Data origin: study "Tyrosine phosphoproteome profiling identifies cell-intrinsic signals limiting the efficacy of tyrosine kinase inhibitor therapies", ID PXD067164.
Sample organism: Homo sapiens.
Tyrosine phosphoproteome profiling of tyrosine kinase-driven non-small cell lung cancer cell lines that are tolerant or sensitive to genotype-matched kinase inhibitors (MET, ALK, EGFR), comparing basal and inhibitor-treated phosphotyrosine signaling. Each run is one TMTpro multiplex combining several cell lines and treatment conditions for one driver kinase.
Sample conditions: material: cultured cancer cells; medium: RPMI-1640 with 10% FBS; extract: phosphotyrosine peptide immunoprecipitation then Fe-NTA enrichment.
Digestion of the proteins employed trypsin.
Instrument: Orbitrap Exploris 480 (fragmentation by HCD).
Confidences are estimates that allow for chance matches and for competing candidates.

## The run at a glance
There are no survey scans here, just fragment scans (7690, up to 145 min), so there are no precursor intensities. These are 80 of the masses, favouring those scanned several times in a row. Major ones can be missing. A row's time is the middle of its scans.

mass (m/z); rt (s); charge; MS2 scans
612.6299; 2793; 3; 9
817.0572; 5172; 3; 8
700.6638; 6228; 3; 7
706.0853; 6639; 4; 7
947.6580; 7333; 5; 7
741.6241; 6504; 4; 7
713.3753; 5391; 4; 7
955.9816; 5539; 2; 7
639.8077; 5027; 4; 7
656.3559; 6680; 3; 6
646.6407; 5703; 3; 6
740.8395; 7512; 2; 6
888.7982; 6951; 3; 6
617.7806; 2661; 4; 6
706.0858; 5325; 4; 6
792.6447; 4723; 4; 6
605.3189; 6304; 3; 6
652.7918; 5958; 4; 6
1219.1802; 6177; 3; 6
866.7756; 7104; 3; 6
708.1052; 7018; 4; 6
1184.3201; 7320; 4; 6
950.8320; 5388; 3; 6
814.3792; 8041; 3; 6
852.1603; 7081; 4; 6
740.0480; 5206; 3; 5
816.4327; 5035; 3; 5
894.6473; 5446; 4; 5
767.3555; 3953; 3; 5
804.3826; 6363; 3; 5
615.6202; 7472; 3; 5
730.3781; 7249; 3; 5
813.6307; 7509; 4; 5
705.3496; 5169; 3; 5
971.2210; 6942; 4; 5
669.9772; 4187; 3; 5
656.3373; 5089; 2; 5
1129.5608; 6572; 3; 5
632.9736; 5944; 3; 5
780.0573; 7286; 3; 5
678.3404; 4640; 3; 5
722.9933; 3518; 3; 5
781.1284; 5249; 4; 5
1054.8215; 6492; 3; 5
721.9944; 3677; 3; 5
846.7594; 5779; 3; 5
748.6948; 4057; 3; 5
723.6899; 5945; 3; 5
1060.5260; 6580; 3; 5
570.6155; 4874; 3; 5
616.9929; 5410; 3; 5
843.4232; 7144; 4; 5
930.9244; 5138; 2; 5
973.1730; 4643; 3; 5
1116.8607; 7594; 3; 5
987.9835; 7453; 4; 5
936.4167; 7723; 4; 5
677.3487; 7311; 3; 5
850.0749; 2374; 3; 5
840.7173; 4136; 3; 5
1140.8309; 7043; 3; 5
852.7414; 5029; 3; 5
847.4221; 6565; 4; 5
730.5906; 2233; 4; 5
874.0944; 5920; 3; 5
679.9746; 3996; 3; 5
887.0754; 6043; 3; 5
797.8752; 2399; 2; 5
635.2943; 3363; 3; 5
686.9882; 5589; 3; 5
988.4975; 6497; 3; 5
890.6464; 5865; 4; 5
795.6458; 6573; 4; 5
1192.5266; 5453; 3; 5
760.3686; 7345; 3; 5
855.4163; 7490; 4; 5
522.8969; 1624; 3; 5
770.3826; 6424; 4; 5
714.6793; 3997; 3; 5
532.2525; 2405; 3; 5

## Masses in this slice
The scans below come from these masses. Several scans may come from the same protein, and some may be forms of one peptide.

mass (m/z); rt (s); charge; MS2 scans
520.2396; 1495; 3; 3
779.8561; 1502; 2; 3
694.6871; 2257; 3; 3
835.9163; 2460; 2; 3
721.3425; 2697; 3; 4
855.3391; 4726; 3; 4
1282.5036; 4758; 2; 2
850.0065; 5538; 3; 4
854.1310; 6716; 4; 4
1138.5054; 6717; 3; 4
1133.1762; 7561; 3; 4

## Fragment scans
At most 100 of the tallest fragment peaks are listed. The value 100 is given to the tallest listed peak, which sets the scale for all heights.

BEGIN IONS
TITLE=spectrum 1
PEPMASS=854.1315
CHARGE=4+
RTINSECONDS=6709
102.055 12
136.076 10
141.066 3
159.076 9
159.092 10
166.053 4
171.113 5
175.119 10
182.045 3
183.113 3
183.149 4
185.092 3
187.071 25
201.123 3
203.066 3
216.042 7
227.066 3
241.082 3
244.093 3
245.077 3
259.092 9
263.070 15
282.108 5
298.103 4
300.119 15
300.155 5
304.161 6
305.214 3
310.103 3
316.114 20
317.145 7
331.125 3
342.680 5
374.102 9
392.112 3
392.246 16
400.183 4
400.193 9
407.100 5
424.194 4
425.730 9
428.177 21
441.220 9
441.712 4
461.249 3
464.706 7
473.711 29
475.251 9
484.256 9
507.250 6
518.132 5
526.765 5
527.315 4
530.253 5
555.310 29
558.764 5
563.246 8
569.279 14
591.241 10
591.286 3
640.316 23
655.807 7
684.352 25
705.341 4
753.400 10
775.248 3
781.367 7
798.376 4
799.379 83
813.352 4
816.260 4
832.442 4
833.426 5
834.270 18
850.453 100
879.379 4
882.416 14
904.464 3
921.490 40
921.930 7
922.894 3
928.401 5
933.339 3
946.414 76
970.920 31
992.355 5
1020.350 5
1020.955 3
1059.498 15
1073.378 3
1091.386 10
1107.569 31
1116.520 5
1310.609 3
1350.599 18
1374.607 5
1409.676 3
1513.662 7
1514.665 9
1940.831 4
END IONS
Peaks accounted for: 175.12: y1 +R, 304.16: y2 +E, 441.22: y3 +H, 569.28: y4 +Q, 640.32: y5 +A, 753.40: y6 +L, 850.45: y7 +P, 425.73: y7²⁺, 921.49: y8 +A, 461.25: y8²⁺, 1107.57: y9 +W, 1350.60: y10 +Y(ph), 1513.66: y11 +Y, 1940.83: y15, 970.92: y15²⁺, 392.25: b1 +(tmtpro)-S, 555.31: b2 +Y, 684.35: b3 +E, 799.38: b4 +D, 946.41: b5 +M(ox), 1059.50: b6 +I, 1116.52: b7 +G, 1374.61: b9 +EE, 424.19: y3-NH3, 832.44: y7-H2O, 833.43: y7-NH3, 904.46: y8-NH3, 781.37: b4-H2O, 882.42: b5-CH4SO, 928.40: b5-H2O, 1310.61: b9-CH4SO, 1409.68: b10-CH4SO, 527.32: a2, 159.08: int. GE-CO, 171.11: int. IG, 185.09: int. PS, 187.07: int. GE, 203.07: int. SD, 227.07: int. ED-H2O, 241.08: int. EE-H2O, 244.09: int. DQ, 245.08: int. ED, 259.09: int. EE, 263.07: int. DM(ox), 282.11: int. PSD-H2O, 298.10: int. GEE-H2O, 300.12: int. PSD, 300.16: int. IGE, 316.11: int. GEE, 331.13: int. SDQ, 374.10: int. EDM(ox)-H2O, 392.11: int. EDM(ox), 407.10: int. YY(ph), 428.18: int. PSDQ, 591.24: int. PSDQY, 834.27: int. PSDQYY(ph), 102.06: imm. E, 136.08: imm. Y, 159.09: imm. W, 216.04: imm. Y(ph), 305.21: whole tag, 1514.67: y11+i
Proposed sequence: (tmtpro)-SYEDM(ox)IGEEVPSDQYY(ph)WAPLAQHER
Reliability: 0.90
Next best: (tmtpro)-SYEDM(ox)IGEEVPSDQY(ph)YWAPLAQHER, 0.10
These differ only in where the modification sits.

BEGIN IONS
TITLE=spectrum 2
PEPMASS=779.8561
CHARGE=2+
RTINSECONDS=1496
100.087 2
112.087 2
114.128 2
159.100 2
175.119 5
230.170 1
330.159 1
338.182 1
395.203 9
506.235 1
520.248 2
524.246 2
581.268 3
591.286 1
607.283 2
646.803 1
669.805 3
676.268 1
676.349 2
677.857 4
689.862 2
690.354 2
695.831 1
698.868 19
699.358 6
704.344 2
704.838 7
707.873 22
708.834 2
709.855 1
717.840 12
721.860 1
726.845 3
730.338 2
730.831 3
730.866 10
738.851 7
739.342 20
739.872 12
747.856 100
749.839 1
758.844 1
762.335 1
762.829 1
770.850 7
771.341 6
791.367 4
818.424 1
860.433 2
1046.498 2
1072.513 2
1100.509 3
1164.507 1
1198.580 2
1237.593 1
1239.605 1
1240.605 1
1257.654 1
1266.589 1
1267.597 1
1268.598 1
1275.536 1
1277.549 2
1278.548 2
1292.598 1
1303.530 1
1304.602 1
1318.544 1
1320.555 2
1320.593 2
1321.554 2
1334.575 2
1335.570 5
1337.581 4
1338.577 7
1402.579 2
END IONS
Peaks accounted for: 175.12: y1 +R, 338.18: y2 +Y, 395.20: y3 +G, 524.25: y4 +E, 506.24: y8²⁺, 704.34: b2 +(tmtpro)-Y(ph)R, 1164.51: b6, 607.28: y5-CH4SO, 791.37: y7-CH4SO, 1100.51: b6-CH4SO, 1320.59: b8-CH4SO, 520.25: a1, 676.35: a2, 730.87: prec-H3PO4²⁺, 747.86: prec-CH4SO²⁺, 770.85: prec-H2O²⁺, 771.34: prec-NH3²⁺, 112.09: imm. R-NH3
Proposed sequence: (tmtpro)-Y(ph)RPSM(ox)EGYR
Reliability: 0.90
Next best: n/a

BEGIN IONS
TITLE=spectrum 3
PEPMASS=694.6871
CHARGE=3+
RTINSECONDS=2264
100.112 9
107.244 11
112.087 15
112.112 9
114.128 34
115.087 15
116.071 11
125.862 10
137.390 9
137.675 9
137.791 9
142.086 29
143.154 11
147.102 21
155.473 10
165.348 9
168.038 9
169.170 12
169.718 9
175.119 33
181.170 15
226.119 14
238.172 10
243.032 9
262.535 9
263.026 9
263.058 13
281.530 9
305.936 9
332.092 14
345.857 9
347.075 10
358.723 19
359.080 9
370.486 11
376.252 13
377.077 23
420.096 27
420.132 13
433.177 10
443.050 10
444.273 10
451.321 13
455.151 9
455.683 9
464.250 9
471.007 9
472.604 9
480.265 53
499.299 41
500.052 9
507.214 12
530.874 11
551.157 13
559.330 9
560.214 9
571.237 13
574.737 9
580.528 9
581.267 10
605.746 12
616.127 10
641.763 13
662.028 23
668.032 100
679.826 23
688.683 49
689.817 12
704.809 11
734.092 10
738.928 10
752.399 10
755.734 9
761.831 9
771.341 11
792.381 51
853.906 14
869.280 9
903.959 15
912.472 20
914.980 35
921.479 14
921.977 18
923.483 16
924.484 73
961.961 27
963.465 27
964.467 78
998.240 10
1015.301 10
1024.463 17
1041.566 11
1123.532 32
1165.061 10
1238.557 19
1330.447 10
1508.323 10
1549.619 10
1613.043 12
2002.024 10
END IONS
Peaks accounted for: 175.12: y1 +R, 499.30: y4 +PQV, 1024.46: y8, 1123.53: y9 +V, 1238.56: y10 +D, 853.91: y14²⁺, 376.25: b1 +(tmtpro)-A, 358.72: b4²⁺ +PSR, 480.27: b6²⁺ +QD, 679.83: b9²⁺ +VY(ph)G, 792.38: b11²⁺ +PQ, 1041.57: b7-NH3, 662.03: prec-H3PO4³⁺, 688.68: prec-H2O³⁺, 112.09: imm. R-NH3
Proposed sequence: (tmtpro)-APSRQDVY(ph)GPQPQVR
Reliability: 0.99
Next best: n/a

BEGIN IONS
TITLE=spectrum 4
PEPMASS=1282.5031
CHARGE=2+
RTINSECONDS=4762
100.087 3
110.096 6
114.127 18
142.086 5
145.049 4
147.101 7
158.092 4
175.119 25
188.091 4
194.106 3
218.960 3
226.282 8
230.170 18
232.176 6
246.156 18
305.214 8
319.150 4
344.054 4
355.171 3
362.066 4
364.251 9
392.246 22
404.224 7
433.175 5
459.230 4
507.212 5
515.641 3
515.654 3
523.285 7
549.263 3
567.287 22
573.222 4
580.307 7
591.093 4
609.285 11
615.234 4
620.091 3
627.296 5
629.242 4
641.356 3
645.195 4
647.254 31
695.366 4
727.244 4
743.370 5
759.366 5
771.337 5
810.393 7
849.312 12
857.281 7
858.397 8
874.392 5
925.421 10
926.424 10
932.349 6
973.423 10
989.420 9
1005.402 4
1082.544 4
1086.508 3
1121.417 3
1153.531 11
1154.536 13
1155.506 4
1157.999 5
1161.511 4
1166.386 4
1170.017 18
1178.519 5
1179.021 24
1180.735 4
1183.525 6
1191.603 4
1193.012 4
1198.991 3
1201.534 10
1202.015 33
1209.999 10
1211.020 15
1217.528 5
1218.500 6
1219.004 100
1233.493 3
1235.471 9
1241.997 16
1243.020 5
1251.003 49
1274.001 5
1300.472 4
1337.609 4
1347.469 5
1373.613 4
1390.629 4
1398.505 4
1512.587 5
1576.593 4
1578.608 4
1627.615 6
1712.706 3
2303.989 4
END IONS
Peaks accounted for: 175.12: y1 +R, 246.16: y2 +A, 404.22: y4 +GT, 647.25: y5 +Y(ph), 849.31: y7 +SD, 392.25: b1 +(tmtpro)-S, 523.29: b2 +M, 580.31: b3 +G, 743.37: b4 +Y, 858.40: b5 +D, 973.42: b6 +D, 1086.51: b7 +L, 1201.53: b8 +D, 158.09: y1-NH3, 629.24: y5-H2O, 932.35: y8-CH4SO, 1183.53: b8-H2O, 364.25: a1, 305.21: whole tag
Proposed sequence: (tmtpro)-SMGYDDLDYGM(ox)M(ox)SDY(ph)GTAR
Reliability: 0.85
Next best: (tmtpro)-SMGYDDLDY(ph)GM(ox)M(ox)SDYGTAR, 0.15
These differ only in where the modification sits.

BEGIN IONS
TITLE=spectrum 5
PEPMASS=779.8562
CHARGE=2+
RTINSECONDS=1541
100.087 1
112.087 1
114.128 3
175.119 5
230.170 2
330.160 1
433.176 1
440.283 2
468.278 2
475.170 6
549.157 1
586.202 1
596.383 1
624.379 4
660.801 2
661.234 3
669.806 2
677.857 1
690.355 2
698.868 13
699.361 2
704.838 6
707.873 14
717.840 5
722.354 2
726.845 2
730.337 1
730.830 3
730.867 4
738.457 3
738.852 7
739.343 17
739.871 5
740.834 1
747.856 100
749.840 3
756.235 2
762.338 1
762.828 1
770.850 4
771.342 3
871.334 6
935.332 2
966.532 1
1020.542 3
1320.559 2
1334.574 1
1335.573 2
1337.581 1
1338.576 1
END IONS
Peaks accounted for: 175.12: y1 +R, 475.17: y3 +GY(ph), 935.33: y7, 468.28: b1 +(tmtpro)-Y, 624.38: b2 +R, 586.20: y4-H2O, 871.33: y7-CH4SO, 1020.54: b6-CH4SO, 440.28: a1, 596.38: a2, 730.87: prec-H3PO4²⁺, 747.86: prec-CH4SO²⁺, 770.85: prec-H2O²⁺, 771.34: prec-NH3²⁺, 112.09: imm. R-NH3
Proposed sequence: (tmtpro)-YRPSM(ox)EGY(ph)R
Reliability: 0.90
Next best: n/a

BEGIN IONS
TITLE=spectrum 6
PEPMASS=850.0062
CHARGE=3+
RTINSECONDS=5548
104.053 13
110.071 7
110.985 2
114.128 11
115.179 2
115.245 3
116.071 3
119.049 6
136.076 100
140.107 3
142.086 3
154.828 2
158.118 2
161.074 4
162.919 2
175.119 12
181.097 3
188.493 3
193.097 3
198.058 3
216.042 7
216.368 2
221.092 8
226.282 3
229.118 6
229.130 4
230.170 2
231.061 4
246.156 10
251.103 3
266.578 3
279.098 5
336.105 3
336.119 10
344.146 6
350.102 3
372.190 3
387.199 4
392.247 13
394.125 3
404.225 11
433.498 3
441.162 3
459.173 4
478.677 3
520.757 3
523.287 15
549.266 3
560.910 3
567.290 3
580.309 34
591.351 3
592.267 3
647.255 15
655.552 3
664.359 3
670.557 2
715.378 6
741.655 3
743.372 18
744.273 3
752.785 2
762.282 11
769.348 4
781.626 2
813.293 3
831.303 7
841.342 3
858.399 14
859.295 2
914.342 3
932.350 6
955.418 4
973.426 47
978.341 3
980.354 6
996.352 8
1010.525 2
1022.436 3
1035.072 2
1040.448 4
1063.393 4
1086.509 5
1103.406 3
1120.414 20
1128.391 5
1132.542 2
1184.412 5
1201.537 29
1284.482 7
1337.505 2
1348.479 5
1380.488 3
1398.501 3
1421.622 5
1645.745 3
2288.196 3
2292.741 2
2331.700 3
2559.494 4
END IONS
Compared with scan 4, this peptide measures about 15.99 Da lighter. Recurring here: that scan's b5, b6, b7, b8, y1, y2, y4 and y5.
Peaks accounted for: 175.12: y1 +R, 246.16: y2 +A, 404.23: y4 +GT, 647.26: y5 +Y(ph), 762.28: y6 +D, 996.35: y8 +M(ox)S, 1184.41: y10 +GM, 392.25: b1 +(tmtpro)-S, 523.29: b2 +M, 580.31: b3 +G, 743.37: b4 +Y, 858.40: b5 +D, 973.43: b6 +D, 1086.51: b7 +L, 1201.54: b8 +D, 1421.62: b10 +YG, 229.13: y2-NH3, 387.20: y4-NH3, 744.27: y6-H2O, 831.30: y7-H2O, 932.35: y8-CH4SO, 978.34: y8-H2O, 1063.39: y9-CH4SO, 1120.41: y10-CH4SO, 1398.50: y12-CH4SO, 955.42: b6-H2O, 715.38: a4, 193.10: int. GY-CO, 221.09: int. GY, 229.12: int. DL, 231.06: int. DD, 251.10: int. YD-CO, 279.10: int. YD, 336.11: int. GMM(ox), 336.12: int. GYD, 344.15: int. DDL, 350.10: int. M(ox)SD, 394.13: int. YDD, 459.17: int. DDLD, 104.05: imm. M, 136.08: imm. Y, 216.04: imm. Y(ph)
Proposed sequence: (tmtpro)-SMGYDDLDYGMM(ox)SDY(ph)GTAR
Reliability: 0.80
Next best: (tmtpro)-SMGYDDLDYGM(ox)MSDY(ph)GTAR, 0.20
These differ only in where the modification sits.

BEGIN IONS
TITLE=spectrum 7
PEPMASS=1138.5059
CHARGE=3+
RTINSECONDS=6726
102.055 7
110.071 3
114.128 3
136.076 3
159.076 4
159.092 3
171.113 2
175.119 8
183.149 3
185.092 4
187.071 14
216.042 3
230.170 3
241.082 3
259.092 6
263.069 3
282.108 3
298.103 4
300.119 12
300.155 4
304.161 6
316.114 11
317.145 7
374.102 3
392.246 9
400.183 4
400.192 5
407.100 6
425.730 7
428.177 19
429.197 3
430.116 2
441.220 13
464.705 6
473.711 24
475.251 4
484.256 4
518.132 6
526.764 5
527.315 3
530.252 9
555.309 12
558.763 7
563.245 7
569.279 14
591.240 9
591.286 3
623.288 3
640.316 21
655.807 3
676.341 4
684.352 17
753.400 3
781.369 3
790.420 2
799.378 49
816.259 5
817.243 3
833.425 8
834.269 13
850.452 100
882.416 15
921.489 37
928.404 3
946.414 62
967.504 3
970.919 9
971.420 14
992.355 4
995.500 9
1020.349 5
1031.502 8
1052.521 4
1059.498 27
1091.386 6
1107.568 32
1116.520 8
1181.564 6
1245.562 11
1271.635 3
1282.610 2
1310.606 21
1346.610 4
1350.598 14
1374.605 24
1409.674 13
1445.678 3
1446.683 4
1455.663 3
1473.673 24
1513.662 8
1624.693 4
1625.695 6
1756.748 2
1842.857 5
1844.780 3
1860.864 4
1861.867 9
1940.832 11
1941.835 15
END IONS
Same neutral mass as scan 1, at another charge and at about the same time. Recurring here: scan 1's y7, y7²⁺, y8, y9, y10, y11, y15 and y15²⁺.
Peaks accounted for: 175.12: y1 +R, 304.16: y2 +E, 441.22: y3 +H, 569.28: y4 +Q, 640.32: y5 +A, 753.40: y6 +L, 850.45: y7 +P, 425.73: y7²⁺, 921.49: y8 +A, 1107.57: y9 +W, 1350.60: y10 +Y(ph), 1513.66: y11 +Y, 1756.75: y13 +DQ, 1940.83: y15 +PS, 970.92: y15²⁺, 392.25: b1 +(tmtpro)-S, 555.31: b2 +Y, 684.35: b3 +E, 799.38: b4 +D, 946.41: b5 +M(ox), 1059.50: b6 +I, 1116.52: b7 +G, 1245.56: b8 +E, 1374.61: b9 +E, 1473.67: b10 +V, 623.29: y5-NH3, 833.43: y7-NH3, 1624.69: y12-NH3, 781.37: b4-H2O, 882.42: b5-CH4SO, 928.40: b5-H2O, 995.50: b6-CH4SO, 1052.52: b7-CH4SO, 1181.56: b8-CH4SO, 1310.61: b9-CH4SO, 1409.67: b10-CH4SO, 1455.66: b10-H2O, 527.32: a2, 1031.50: a6, 1346.61: a9, 1445.68: a10, 159.08: int. GE-CO, 171.11: int. IG, 185.09: int. PS, 187.07: int. GE, 241.08: int. EE-H2O, 259.09: int. EE, 263.07: int. DM(ox), 282.11: int. PSD-H2O, 298.10: int. GEE-H2O, 300.12: int. PSD, 300.16: int. IGE, 316.11: int. GEE, 407.10: int. YY(ph), 428.18: int. PSDQ, 429.20: int. IGEE, 430.12: int. Y(ph)W, 591.24: int. PSDQY, 676.34: int. PLAQHE, 834.27: int. PSDQYY(ph), 102.06: imm. E, 110.07: imm. H, 136.08: imm. Y, 159.09: imm. W, 216.04: imm. Y(ph), 971.42: y15²⁺+i, 1446.68: a10+i, 1625.70: y12-NH3+i, 1941.84: y15+i
Proposed sequence: (tmtpro)-SYEDM(ox)IGEEVPSDQYY(ph)WAPLAQHER
Reliability: 0.95
Next best: (tmtpro)-SYEDM(ox)IGEEVPSDQY(ph)YWAPLAQHER, 0.05
These differ only in where the modification sits.

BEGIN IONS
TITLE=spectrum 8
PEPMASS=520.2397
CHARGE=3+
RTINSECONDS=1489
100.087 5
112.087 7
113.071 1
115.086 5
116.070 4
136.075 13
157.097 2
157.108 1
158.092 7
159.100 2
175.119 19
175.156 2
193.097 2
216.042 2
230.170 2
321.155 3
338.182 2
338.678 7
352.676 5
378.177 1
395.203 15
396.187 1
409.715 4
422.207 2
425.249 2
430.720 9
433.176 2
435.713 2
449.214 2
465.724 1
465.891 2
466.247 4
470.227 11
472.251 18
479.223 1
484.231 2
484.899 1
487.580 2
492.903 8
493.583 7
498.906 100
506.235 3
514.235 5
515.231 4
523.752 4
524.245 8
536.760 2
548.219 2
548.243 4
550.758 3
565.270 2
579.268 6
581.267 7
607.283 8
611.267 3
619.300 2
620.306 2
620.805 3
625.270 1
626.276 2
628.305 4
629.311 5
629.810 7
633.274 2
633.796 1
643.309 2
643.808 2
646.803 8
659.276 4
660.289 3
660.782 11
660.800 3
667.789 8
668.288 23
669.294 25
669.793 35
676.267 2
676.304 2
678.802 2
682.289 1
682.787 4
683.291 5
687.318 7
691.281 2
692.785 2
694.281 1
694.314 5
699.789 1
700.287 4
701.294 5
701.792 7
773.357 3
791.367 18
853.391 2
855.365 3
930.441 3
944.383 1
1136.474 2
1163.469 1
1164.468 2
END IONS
Same neutral mass as scan 2, at another charge and at about the same time. Recurring here: scan 2's y1, y2, y3, y4 and y8²⁺.
Peaks accounted for: 175.12: y1 +R, 338.18: y2 +Y, 395.20: y3 +G, 524.25: y4 +E, 855.37: y7 +PSM(ox), 506.24: y8²⁺ +R, 548.24: b1 +(tmtpro)-Y(ph), 352.68: b2²⁺ +R, 611.27: b7²⁺, 157.11: y1-H2O, 158.09: y1-NH3, 321.16: y2-NH3, 378.18: y3-NH3, 607.28: y5-CH4SO, 694.31: y6-CH4SO, 791.37: y7-CH4SO, 687.32: b2-NH3, 435.71: b4-H2O²⁺, 487.58: prec-H3PO4³⁺, 498.91: prec-CH4SO³⁺, 514.24: prec-H2O³⁺, 112.09: imm. R-NH3, 136.08: imm. Y, 216.04: imm. Y(ph)
Proposed sequence: (tmtpro)-Y(ph)RPSM(ox)EGYR
Reliability: 0.98
Next best: n/a

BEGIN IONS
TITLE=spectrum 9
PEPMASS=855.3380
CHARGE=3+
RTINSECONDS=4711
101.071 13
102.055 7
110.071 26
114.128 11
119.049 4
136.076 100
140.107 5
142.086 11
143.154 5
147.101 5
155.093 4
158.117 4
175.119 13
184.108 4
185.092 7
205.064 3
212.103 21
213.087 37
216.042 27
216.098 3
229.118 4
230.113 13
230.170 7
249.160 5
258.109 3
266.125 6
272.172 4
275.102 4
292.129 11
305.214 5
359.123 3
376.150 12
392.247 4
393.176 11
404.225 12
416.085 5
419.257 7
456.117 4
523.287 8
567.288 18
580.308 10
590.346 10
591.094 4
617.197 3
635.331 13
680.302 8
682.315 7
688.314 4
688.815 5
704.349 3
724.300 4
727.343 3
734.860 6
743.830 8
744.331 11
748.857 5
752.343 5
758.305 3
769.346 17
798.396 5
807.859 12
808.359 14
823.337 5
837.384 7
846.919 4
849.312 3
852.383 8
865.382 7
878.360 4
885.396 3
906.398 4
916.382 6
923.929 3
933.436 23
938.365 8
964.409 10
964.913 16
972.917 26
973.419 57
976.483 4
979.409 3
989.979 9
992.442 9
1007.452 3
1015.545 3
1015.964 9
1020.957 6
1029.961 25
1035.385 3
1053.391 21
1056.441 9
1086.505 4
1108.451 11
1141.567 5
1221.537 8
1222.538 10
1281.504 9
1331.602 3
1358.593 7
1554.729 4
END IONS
The same neutral mass as scan 4, at another charge. A modification may sit on another residue here, which would move the fragments between the two sites. The peaks in common include scan 4's b1, b2, b3, y1 and y4.
Peaks accounted for: 175.12: y1 +R, 404.23: y4 +GTA, 567.29: y5 +Y, 682.32: y6 +D, 769.35: y7 +S, 916.38: y8 +M(ox), 392.25: b1 +(tmtpro)-S, 523.29: b2 +M, 580.31: b3 +G, 823.34: b4 +Y(ph), 938.37: b5 +D, 1053.39: b6 +D, 1281.50: b8 +LD, 852.38: y8-CH4SO, 1056.44: y10-CH4SO, 1035.39: b6-H2O, 212.10: int. GTA-H2O, 230.11: int. GTA, 393.18: int. YGTA, 416.09: int. GY(ph)D, 136.08: imm. Y, 216.04: imm. Y(ph), 305.21: whole tag
Proposed sequence: (tmtpro)-SMGY(ph)DDLDYGM(ox)M(ox)SDYGTAR
Reliability: 0.99
Next best: n/a

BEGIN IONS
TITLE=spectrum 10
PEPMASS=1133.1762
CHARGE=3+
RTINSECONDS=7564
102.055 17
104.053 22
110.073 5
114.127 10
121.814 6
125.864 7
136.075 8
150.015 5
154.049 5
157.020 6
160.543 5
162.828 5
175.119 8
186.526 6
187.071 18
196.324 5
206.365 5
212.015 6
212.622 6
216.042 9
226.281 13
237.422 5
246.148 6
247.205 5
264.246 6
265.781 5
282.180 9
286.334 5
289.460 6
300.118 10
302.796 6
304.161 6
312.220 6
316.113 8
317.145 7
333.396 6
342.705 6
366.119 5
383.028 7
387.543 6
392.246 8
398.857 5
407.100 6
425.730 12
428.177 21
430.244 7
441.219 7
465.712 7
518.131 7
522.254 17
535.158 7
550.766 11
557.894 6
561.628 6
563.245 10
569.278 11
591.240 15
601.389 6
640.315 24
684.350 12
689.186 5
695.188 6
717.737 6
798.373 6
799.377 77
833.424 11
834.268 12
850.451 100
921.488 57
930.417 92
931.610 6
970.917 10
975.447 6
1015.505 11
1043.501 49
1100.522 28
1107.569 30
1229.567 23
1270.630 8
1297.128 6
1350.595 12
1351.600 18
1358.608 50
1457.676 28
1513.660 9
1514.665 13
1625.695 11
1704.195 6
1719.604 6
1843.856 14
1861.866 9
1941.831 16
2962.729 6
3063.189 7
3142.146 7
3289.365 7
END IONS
Relative to scan 7, this peptide measures about 15.99 Da lighter. Recurring here: that scan's y4, y5, y7, y7²⁺, y8, y9, y11 and y15²⁺. Moved by the same mass: that scan's b5 to 930.42, b6 to 1043.50, b7 to 1100.52, b8 to 1229.57, b9 to 1358.61.
Peaks accounted for: 175.12: y1 +R, 304.16: y2 +E, 441.22: y3 +H, 569.28: y4 +Q, 640.32: y5 +A, 850.45: y7 +PL, 425.73: y7²⁺, 921.49: y8 +A, 1107.57: y9 +W, 1270.63: y10 +Y, 1513.66: y11 +Y(ph), 970.92: y15²⁺, 392.25: b1 +(tmtpro)-S, 684.35: b3 +YE, 799.38: b4 +D, 930.42: b5 +M, 1043.50: b6 +I, 1100.52: b7 +G, 1229.57: b8 +E, 1358.61: b9 +E, 1457.68: b10 +V, 833.42: y7-NH3, 1015.51: a6, 187.07: int. GE, 282.18: int. APL, 300.12: int. PSD, 316.11: int. GEE, 407.10: int. Y(ph)Y, 428.18: int. PSDQ, 535.16: int. QY(ph)Y, 834.27: int. PSDQY(ph)Y, 102.06: imm. E, 104.05: imm. M, 110.07: imm. H, 136.08: imm. Y, 216.04: imm. Y(ph), 1514.67: y11+i
Proposed sequence: (tmtpro)-SYEDMIGEEVPSDQY(ph)YWAPLAQHER
Reliability: 0.65
Next best: (tmtpro)-SYEDMIGEEVPSDQYY(ph)WAPLAQHER, 0.30
These differ only in where the modification sits.

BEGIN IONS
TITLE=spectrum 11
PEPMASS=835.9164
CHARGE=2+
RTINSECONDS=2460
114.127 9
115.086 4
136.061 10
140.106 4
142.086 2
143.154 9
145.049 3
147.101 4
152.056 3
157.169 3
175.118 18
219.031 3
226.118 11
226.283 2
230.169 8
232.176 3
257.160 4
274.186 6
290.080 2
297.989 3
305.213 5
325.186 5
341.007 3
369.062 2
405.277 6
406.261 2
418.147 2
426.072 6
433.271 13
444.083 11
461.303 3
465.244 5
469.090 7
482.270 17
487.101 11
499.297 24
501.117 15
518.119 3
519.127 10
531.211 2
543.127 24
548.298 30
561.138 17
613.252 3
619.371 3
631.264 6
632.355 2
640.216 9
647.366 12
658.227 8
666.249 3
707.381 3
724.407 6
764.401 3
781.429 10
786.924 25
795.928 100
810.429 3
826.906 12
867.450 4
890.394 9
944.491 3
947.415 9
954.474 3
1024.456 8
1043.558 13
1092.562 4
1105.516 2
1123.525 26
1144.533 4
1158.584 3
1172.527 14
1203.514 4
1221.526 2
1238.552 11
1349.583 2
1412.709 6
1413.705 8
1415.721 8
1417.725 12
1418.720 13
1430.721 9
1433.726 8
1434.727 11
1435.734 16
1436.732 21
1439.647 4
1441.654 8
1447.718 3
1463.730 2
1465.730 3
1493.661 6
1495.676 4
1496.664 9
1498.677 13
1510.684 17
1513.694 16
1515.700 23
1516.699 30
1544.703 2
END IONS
Against scan 3, the neutral mass is about 411.22 Da lighter. Recurring here: scan 3's y1, y4, y8, y9 and y10.
Peaks accounted for: 175.12: y1 +R, 274.19: y2 +V, 499.30: y4 +PQ, 724.41: y6 +PQ, 781.43: y7 +G, 1024.46: y8 +Y(ph), 1123.53: y9 +V, 1238.55: y10 +D, 433.27: b1 +(tmtpro)-Q, 548.30: b2 +D, 647.37: b3 +V, 890.39: b4 +Y(ph), 947.42: b5 +G, 1172.53: b7 +PQ, 257.16: y2-NH3, 482.27: y4-NH3, 707.38: y6-NH3, 764.40: y7-NH3, 1221.53: y10-NH3, 405.28: a1, 619.37: a3, 1144.53: a7, 786.92: prec-H3PO4²⁺, 826.91: prec-H2O²⁺, 325.19: int. PQV, 305.21: whole tag
Proposed sequence: (tmtpro)-QDVY(ph)GPQPQVR
Reliability: 0.99
Next best: n/a

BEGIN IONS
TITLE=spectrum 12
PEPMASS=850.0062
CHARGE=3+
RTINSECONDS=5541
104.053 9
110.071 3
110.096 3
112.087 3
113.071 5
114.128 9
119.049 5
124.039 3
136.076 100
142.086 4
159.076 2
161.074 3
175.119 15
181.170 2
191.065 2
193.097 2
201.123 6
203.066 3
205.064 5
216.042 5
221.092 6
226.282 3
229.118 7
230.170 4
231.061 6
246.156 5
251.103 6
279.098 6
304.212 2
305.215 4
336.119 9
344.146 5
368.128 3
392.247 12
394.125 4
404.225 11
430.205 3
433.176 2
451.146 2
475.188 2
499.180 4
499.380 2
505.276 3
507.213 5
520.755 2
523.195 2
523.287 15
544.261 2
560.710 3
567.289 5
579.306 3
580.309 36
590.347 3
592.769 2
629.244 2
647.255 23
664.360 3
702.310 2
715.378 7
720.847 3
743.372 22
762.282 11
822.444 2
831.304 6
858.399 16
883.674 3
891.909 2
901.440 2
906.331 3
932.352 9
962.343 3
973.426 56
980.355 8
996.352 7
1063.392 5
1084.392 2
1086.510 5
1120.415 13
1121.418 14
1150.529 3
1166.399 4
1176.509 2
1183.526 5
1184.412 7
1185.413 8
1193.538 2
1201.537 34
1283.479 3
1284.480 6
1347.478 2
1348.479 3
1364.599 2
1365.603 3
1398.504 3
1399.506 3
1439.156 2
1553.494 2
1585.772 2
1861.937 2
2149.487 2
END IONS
Relative to scan 4, this peptide measures about 15.99 Da lighter. The peaks in common include scan 4's b5, b6, b7, b8, y1, y2, y4 and y5.
Peaks accounted for: 175.12: y1 +R, 246.16: y2 +A, 404.23: y4 +GT, 647.26: y5 +Y(ph), 762.28: y6 +D, 980.36: y8 +MS, 1184.41: y10 +GM(ox), 1347.48: y11 +Y, 392.25: b1 +(tmtpro)-S, 523.29: b2 +M, 580.31: b3 +G, 743.37: b4 +Y, 858.40: b5 +D, 973.43: b6 +D, 1086.51: b7 +L, 1201.54: b8 +D, 1364.60: b9 +Y, 629.24: y5-H2O, 831.30: y7-H2O, 962.34: y8-H2O, 1063.39: y9-CH4SO, 1120.42: y10-CH4SO, 1166.40: y10-H2O, 1283.48: y11-CH4SO, 1398.50: y12-CH4SO, 505.28: b2-H2O, 1183.53: b8-H2O, 715.38: a4, 159.08: int. GT, 193.10: int. GY-CO, 201.12: int. DL-CO, 203.07: int. SD, 205.06: int. GM(ox), 221.09: int. GY, 229.12: int. DL, 231.06: int. DD, 251.10: int. YD-CO, 279.10: int. YD, 336.12: int. GYD, 344.15: int. DDL, 368.13: int. YGM(ox), 394.13: int. YDD, 451.15: int. GYDD, 104.05: imm. M, 112.09: imm. R-NH3, 136.08: imm. Y, 216.04: imm. Y(ph), 305.22: whole tag, 1121.42: y10-CH4SO+i, 1185.41: y10+i, 1348.48: y11+i, 1365.60: b9+i, 1399.51: y12-CH4SO+i
Proposed sequence: (tmtpro)-SMGYDDLDYGM(ox)MSDY(ph)GTAR
Reliability: 0.85
Next best: (tmtpro)-SMGYDDLDYGMM(ox)SDY(ph)GTAR, 0.15
These differ only in where the modification sits.

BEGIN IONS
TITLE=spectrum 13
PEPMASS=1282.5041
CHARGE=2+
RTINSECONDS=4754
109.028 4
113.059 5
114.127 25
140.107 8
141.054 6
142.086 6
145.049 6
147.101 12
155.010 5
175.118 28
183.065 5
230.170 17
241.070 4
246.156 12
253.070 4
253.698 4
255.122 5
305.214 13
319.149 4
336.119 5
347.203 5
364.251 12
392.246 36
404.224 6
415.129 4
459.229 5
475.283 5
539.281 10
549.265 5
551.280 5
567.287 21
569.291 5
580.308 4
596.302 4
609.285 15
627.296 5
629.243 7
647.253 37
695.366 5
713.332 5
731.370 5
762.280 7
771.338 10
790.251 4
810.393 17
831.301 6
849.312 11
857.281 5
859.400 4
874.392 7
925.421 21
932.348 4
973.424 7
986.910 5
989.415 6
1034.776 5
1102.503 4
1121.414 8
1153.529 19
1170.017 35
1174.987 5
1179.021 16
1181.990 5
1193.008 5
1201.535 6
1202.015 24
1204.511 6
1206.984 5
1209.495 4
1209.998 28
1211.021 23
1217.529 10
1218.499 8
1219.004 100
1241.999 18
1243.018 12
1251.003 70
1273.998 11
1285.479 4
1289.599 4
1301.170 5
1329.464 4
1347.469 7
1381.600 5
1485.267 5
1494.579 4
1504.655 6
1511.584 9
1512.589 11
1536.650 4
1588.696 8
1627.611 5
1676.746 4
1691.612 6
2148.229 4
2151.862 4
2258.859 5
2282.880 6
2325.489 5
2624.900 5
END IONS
The same neutral mass as scan 9, at another charge. A modification may sit on another residue here, which would move the fragments between the two sites. Shared peaks include scan 9's b1, y1 and y4.
Peaks accounted for: 175.12: y1 +R, 246.16: y2 +A, 347.20: y3 +T, 404.22: y4 +G, 647.25: y5 +Y(ph), 762.28: y6 +D, 849.31: y7 +S, 1347.47: y11, 392.25: b1 +(tmtpro)-S, 539.28: b2 +M(ox), 596.30: b3 +G, 874.39: b5 +YD, 989.42: b6 +D, 1102.50: b7 +L, 1217.53: b8 +D, 629.24: y5-H2O, 831.30: y7-H2O, 1329.46: y11-H2O, 1511.58: y13-CH4SO, 475.28: b2-CH4SO, 695.37: b4-CH4SO, 810.39: b5-CH4SO, 925.42: b6-CH4SO, 1153.53: b8-CH4SO, 364.25: a1, 1274.00: prec-NH3²⁺, 336.12: int. GYD, 305.21: whole tag, 1512.59: y13-CH4SO+i
Proposed sequence: (tmtpro)-SM(ox)GYDDLDYGM(ox)MSDY(ph)GTAR
Reliability: 0.55
Next best: (tmtpro)-SM(ox)GYDDLDYGMM(ox)SDY(ph)GTAR, 0.45
These differ only in where the modification sits.

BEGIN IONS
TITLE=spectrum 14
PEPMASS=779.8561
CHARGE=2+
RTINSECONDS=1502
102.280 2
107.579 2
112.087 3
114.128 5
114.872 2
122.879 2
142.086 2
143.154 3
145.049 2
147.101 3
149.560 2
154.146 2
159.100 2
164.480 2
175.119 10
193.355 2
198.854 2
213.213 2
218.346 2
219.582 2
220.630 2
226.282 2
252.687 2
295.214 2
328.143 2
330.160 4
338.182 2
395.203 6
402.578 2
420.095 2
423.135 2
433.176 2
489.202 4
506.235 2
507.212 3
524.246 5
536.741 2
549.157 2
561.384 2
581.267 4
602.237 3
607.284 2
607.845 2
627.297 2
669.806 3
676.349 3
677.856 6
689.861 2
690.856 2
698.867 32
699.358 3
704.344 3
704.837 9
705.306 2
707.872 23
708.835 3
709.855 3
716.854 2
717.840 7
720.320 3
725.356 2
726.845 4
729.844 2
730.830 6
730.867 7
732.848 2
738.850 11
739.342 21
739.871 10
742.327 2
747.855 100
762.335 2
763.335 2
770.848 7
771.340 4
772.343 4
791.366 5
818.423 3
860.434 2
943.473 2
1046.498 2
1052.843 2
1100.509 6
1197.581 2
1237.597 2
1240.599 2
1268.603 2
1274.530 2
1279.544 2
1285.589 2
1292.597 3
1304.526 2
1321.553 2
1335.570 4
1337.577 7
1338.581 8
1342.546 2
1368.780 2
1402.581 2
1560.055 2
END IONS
Same precursor as scan 2 and at about the same time. The peaks in common include that scan's b2, y1, y2, y3, y4 and y8²⁺.
Peaks accounted for: 175.12: y1 +R, 338.18: y2 +Y, 395.20: y3 +G, 524.25: y4 +E, 506.24: y8²⁺, 704.34: b2 +(tmtpro)-Y(ph)R, 607.28: y5-CH4SO, 791.37: y7-CH4SO, 1100.51: b6-CH4SO, 676.35: a2, 730.87: prec-H3PO4²⁺, 747.86: prec-CH4SO²⁺, 770.85: prec-H2O²⁺, 771.34: prec-NH3²⁺, 112.09: imm. R-NH3
Proposed sequence: (tmtpro)-Y(ph)RPSM(ox)EGYR
Reliability: 0.90
Next best: n/a

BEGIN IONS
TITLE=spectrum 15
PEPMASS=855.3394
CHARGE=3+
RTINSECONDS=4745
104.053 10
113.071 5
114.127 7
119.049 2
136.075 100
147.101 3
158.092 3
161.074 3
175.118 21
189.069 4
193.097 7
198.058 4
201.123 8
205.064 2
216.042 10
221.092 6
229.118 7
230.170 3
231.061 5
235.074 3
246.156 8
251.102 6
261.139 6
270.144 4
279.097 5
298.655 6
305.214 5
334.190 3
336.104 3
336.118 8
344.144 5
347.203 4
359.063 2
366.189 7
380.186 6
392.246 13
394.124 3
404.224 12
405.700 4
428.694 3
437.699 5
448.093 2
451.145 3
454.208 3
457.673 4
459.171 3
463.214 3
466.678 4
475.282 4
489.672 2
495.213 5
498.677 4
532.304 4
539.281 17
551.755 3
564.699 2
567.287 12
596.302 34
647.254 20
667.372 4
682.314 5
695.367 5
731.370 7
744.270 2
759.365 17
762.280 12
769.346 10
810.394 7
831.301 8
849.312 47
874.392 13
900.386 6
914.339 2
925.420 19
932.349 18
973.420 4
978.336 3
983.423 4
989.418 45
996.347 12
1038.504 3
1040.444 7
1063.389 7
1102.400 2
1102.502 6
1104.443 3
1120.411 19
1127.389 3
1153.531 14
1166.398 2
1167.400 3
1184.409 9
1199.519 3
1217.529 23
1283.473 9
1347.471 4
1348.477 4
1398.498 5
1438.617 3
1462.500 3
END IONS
The same precursor as scan 9. A modification may sit on another residue here, which would move the fragments between the two sites. Shared peaks include scan 9's b1, y1 and y4.
Peaks accounted for: 175.12: y1 +R, 246.16: y2 +A, 347.20: y3 +T, 404.22: y4 +G, 647.25: y5 +Y(ph), 762.28: y6 +D, 849.31: y7 +S, 996.35: y8 +M(ox), 498.68: y8²⁺, 1127.39: y9 +M, 1184.41: y10 +G, 1347.47: y11 +Y, 1462.50: y12 +D, 392.25: b1 +(tmtpro)-S, 539.28: b2 +M(ox), 596.30: b3 +G, 759.37: b4 +Y, 874.39: b5 +D, 989.42: b6 +D, 1102.50: b7 +L, 1217.53: b8 +D, 158.09: y1-NH3, 744.27: y6-H2O, 831.30: y7-H2O, 932.35: y8-CH4SO, 978.34: y8-H2O, 466.68: y8-CH4SO²⁺, 489.67: y8-H2O²⁺, 1063.39: y9-CH4SO, 1120.41: y10-CH4SO, 1166.40: y10-H2O, 1283.47: y11-CH4SO, 1398.50: y12-CH4SO, 475.28: b2-CH4SO, 532.30: b3-CH4SO, 695.37: b4-CH4SO, 810.39: b5-CH4SO, 925.42: b6-CH4SO, 1038.50: b7-CH4SO, 1153.53: b8-CH4SO, 1199.52: b8-H2O, 731.37: a4, 161.07: int. GM-CO, 189.07: int. GM, 193.10: int. GY-CO, 201.12: int. DL-CO, 205.06: int. M(ox)G, 221.09: int. GY, 229.12: int. DL, 231.06: int. DD, 235.07: int. M(ox)S, 251.10: int. YD-CO, 279.10: int. YD, 336.10: int. GMM(ox), 336.12: int. GYD, 344.14: int. DDL, 359.06: int. DY(ph), 394.12: int. YDD, 451.15: int. GYDD, 459.17: int. DDLD, 104.05: imm. M, 136.08: imm. Y, 216.04: imm. Y(ph), 305.21: whole tag, 1167.40: y10-H2O+i, 1348.48: y11+i
Proposed sequence: (tmtpro)-SM(ox)GYDDLDYGMM(ox)SDY(ph)GTAR
Reliability: 0.99
Next best: n/a

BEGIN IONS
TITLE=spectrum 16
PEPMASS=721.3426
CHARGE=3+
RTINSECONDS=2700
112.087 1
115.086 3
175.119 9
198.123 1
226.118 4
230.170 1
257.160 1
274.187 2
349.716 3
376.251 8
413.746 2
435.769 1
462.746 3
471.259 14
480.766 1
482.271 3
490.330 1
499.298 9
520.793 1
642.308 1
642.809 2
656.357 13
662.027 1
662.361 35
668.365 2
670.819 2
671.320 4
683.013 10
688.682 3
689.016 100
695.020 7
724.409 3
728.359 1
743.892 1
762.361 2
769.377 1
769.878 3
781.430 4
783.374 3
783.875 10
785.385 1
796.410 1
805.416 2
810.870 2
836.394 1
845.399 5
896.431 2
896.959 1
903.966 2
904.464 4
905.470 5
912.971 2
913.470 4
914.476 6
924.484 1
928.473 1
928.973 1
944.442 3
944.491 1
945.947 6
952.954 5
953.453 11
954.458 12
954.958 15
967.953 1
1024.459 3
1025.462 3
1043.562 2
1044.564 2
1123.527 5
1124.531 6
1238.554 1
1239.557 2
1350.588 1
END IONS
Compared with scan 3, the neutral mass is about 79.97 Da heavier. The peaks in common include scan 3's b1, y1, y4, y8, y9 and y10.
Peaks accounted for: 175.12: y1 +R, 274.19: y2 +V, 499.30: y4 +PQ, 724.41: y6 +PQ, 781.43: y7 +G, 1024.46: y8 +Y(ph), 1123.53: y9 +V, 1238.55: y10 +D, 376.25: b1 +(tmtpro)-A, 257.16: y2-NH3, 482.27: y4-NH3, 349.72: b4-H3PO4²⁺, 413.75: b5-H3PO4²⁺, 471.26: b6-H3PO4²⁺, 520.79: b7-H3PO4²⁺, 642.31: b8-H3PO4²⁺, 670.82: b9-H3PO4²⁺, 783.37: b11-H3PO4²⁺, 688.68: prec-H3PO4³⁺, 112.09: imm. R-NH3, 642.81: b8-H3PO4²⁺+i, 1025.46: y8+i, 1124.53: y9+i
Proposed sequence: (tmtpro)-APS(ph)RQDVY(ph)GPQPQVR
Reliability: 0.99
Next best: n/a

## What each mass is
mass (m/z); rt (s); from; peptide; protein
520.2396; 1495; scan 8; (tmtpro)-Y(ph)RPSM(ox)EGYR; CTNND1
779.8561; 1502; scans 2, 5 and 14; (tmtpro)-YRPSM(ox)EGY(ph)R; CTNND1
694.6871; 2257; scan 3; (tmtpro)-APSRQDVY(ph)GPQPQVR; CTNND1
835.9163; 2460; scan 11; (tmtpro)-QDVY(ph)GPQPQVR; CTNND1
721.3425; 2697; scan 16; (tmtpro)-APS(ph)RQDVY(ph)GPQPQVR; CTNND1
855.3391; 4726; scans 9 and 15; (tmtpro)-SMGY(ph)DDLDYGM(ox)M(ox)SDYGTAR; CTNND1
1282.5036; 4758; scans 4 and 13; (tmtpro)-SMGYDDLDYGM(ox)M(ox)SDY(ph)GTAR (site uncertain); CTNND1
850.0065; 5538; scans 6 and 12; (tmtpro)-SMGYDDLDYGM(ox)MSDY(ph)GTAR (site uncertain); CTNND1
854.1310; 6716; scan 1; (tmtpro)-SYEDM(ox)IGEEVPSDQYY(ph)WAPLAQHER (site uncertain); CTNND1
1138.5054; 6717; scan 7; (tmtpro)-SYEDM(ox)IGEEVPSDQYY(ph)WAPLAQHER (site uncertain); CTNND1
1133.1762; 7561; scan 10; (tmtpro)-SYEDMIGEEVPSDQY(ph)YWAPLAQHER (site uncertain); CTNND1

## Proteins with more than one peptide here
- Scans 1, 2, 3, 4, 5, 6, 7, 8, 9, 10, 11, 12, 13, 14, 15 and 16: 5 peptides of Catenin delta-1 (CTNND1, O60716). These scans cover residues 241-264, 288-306 and 320-344 of its 968 residues.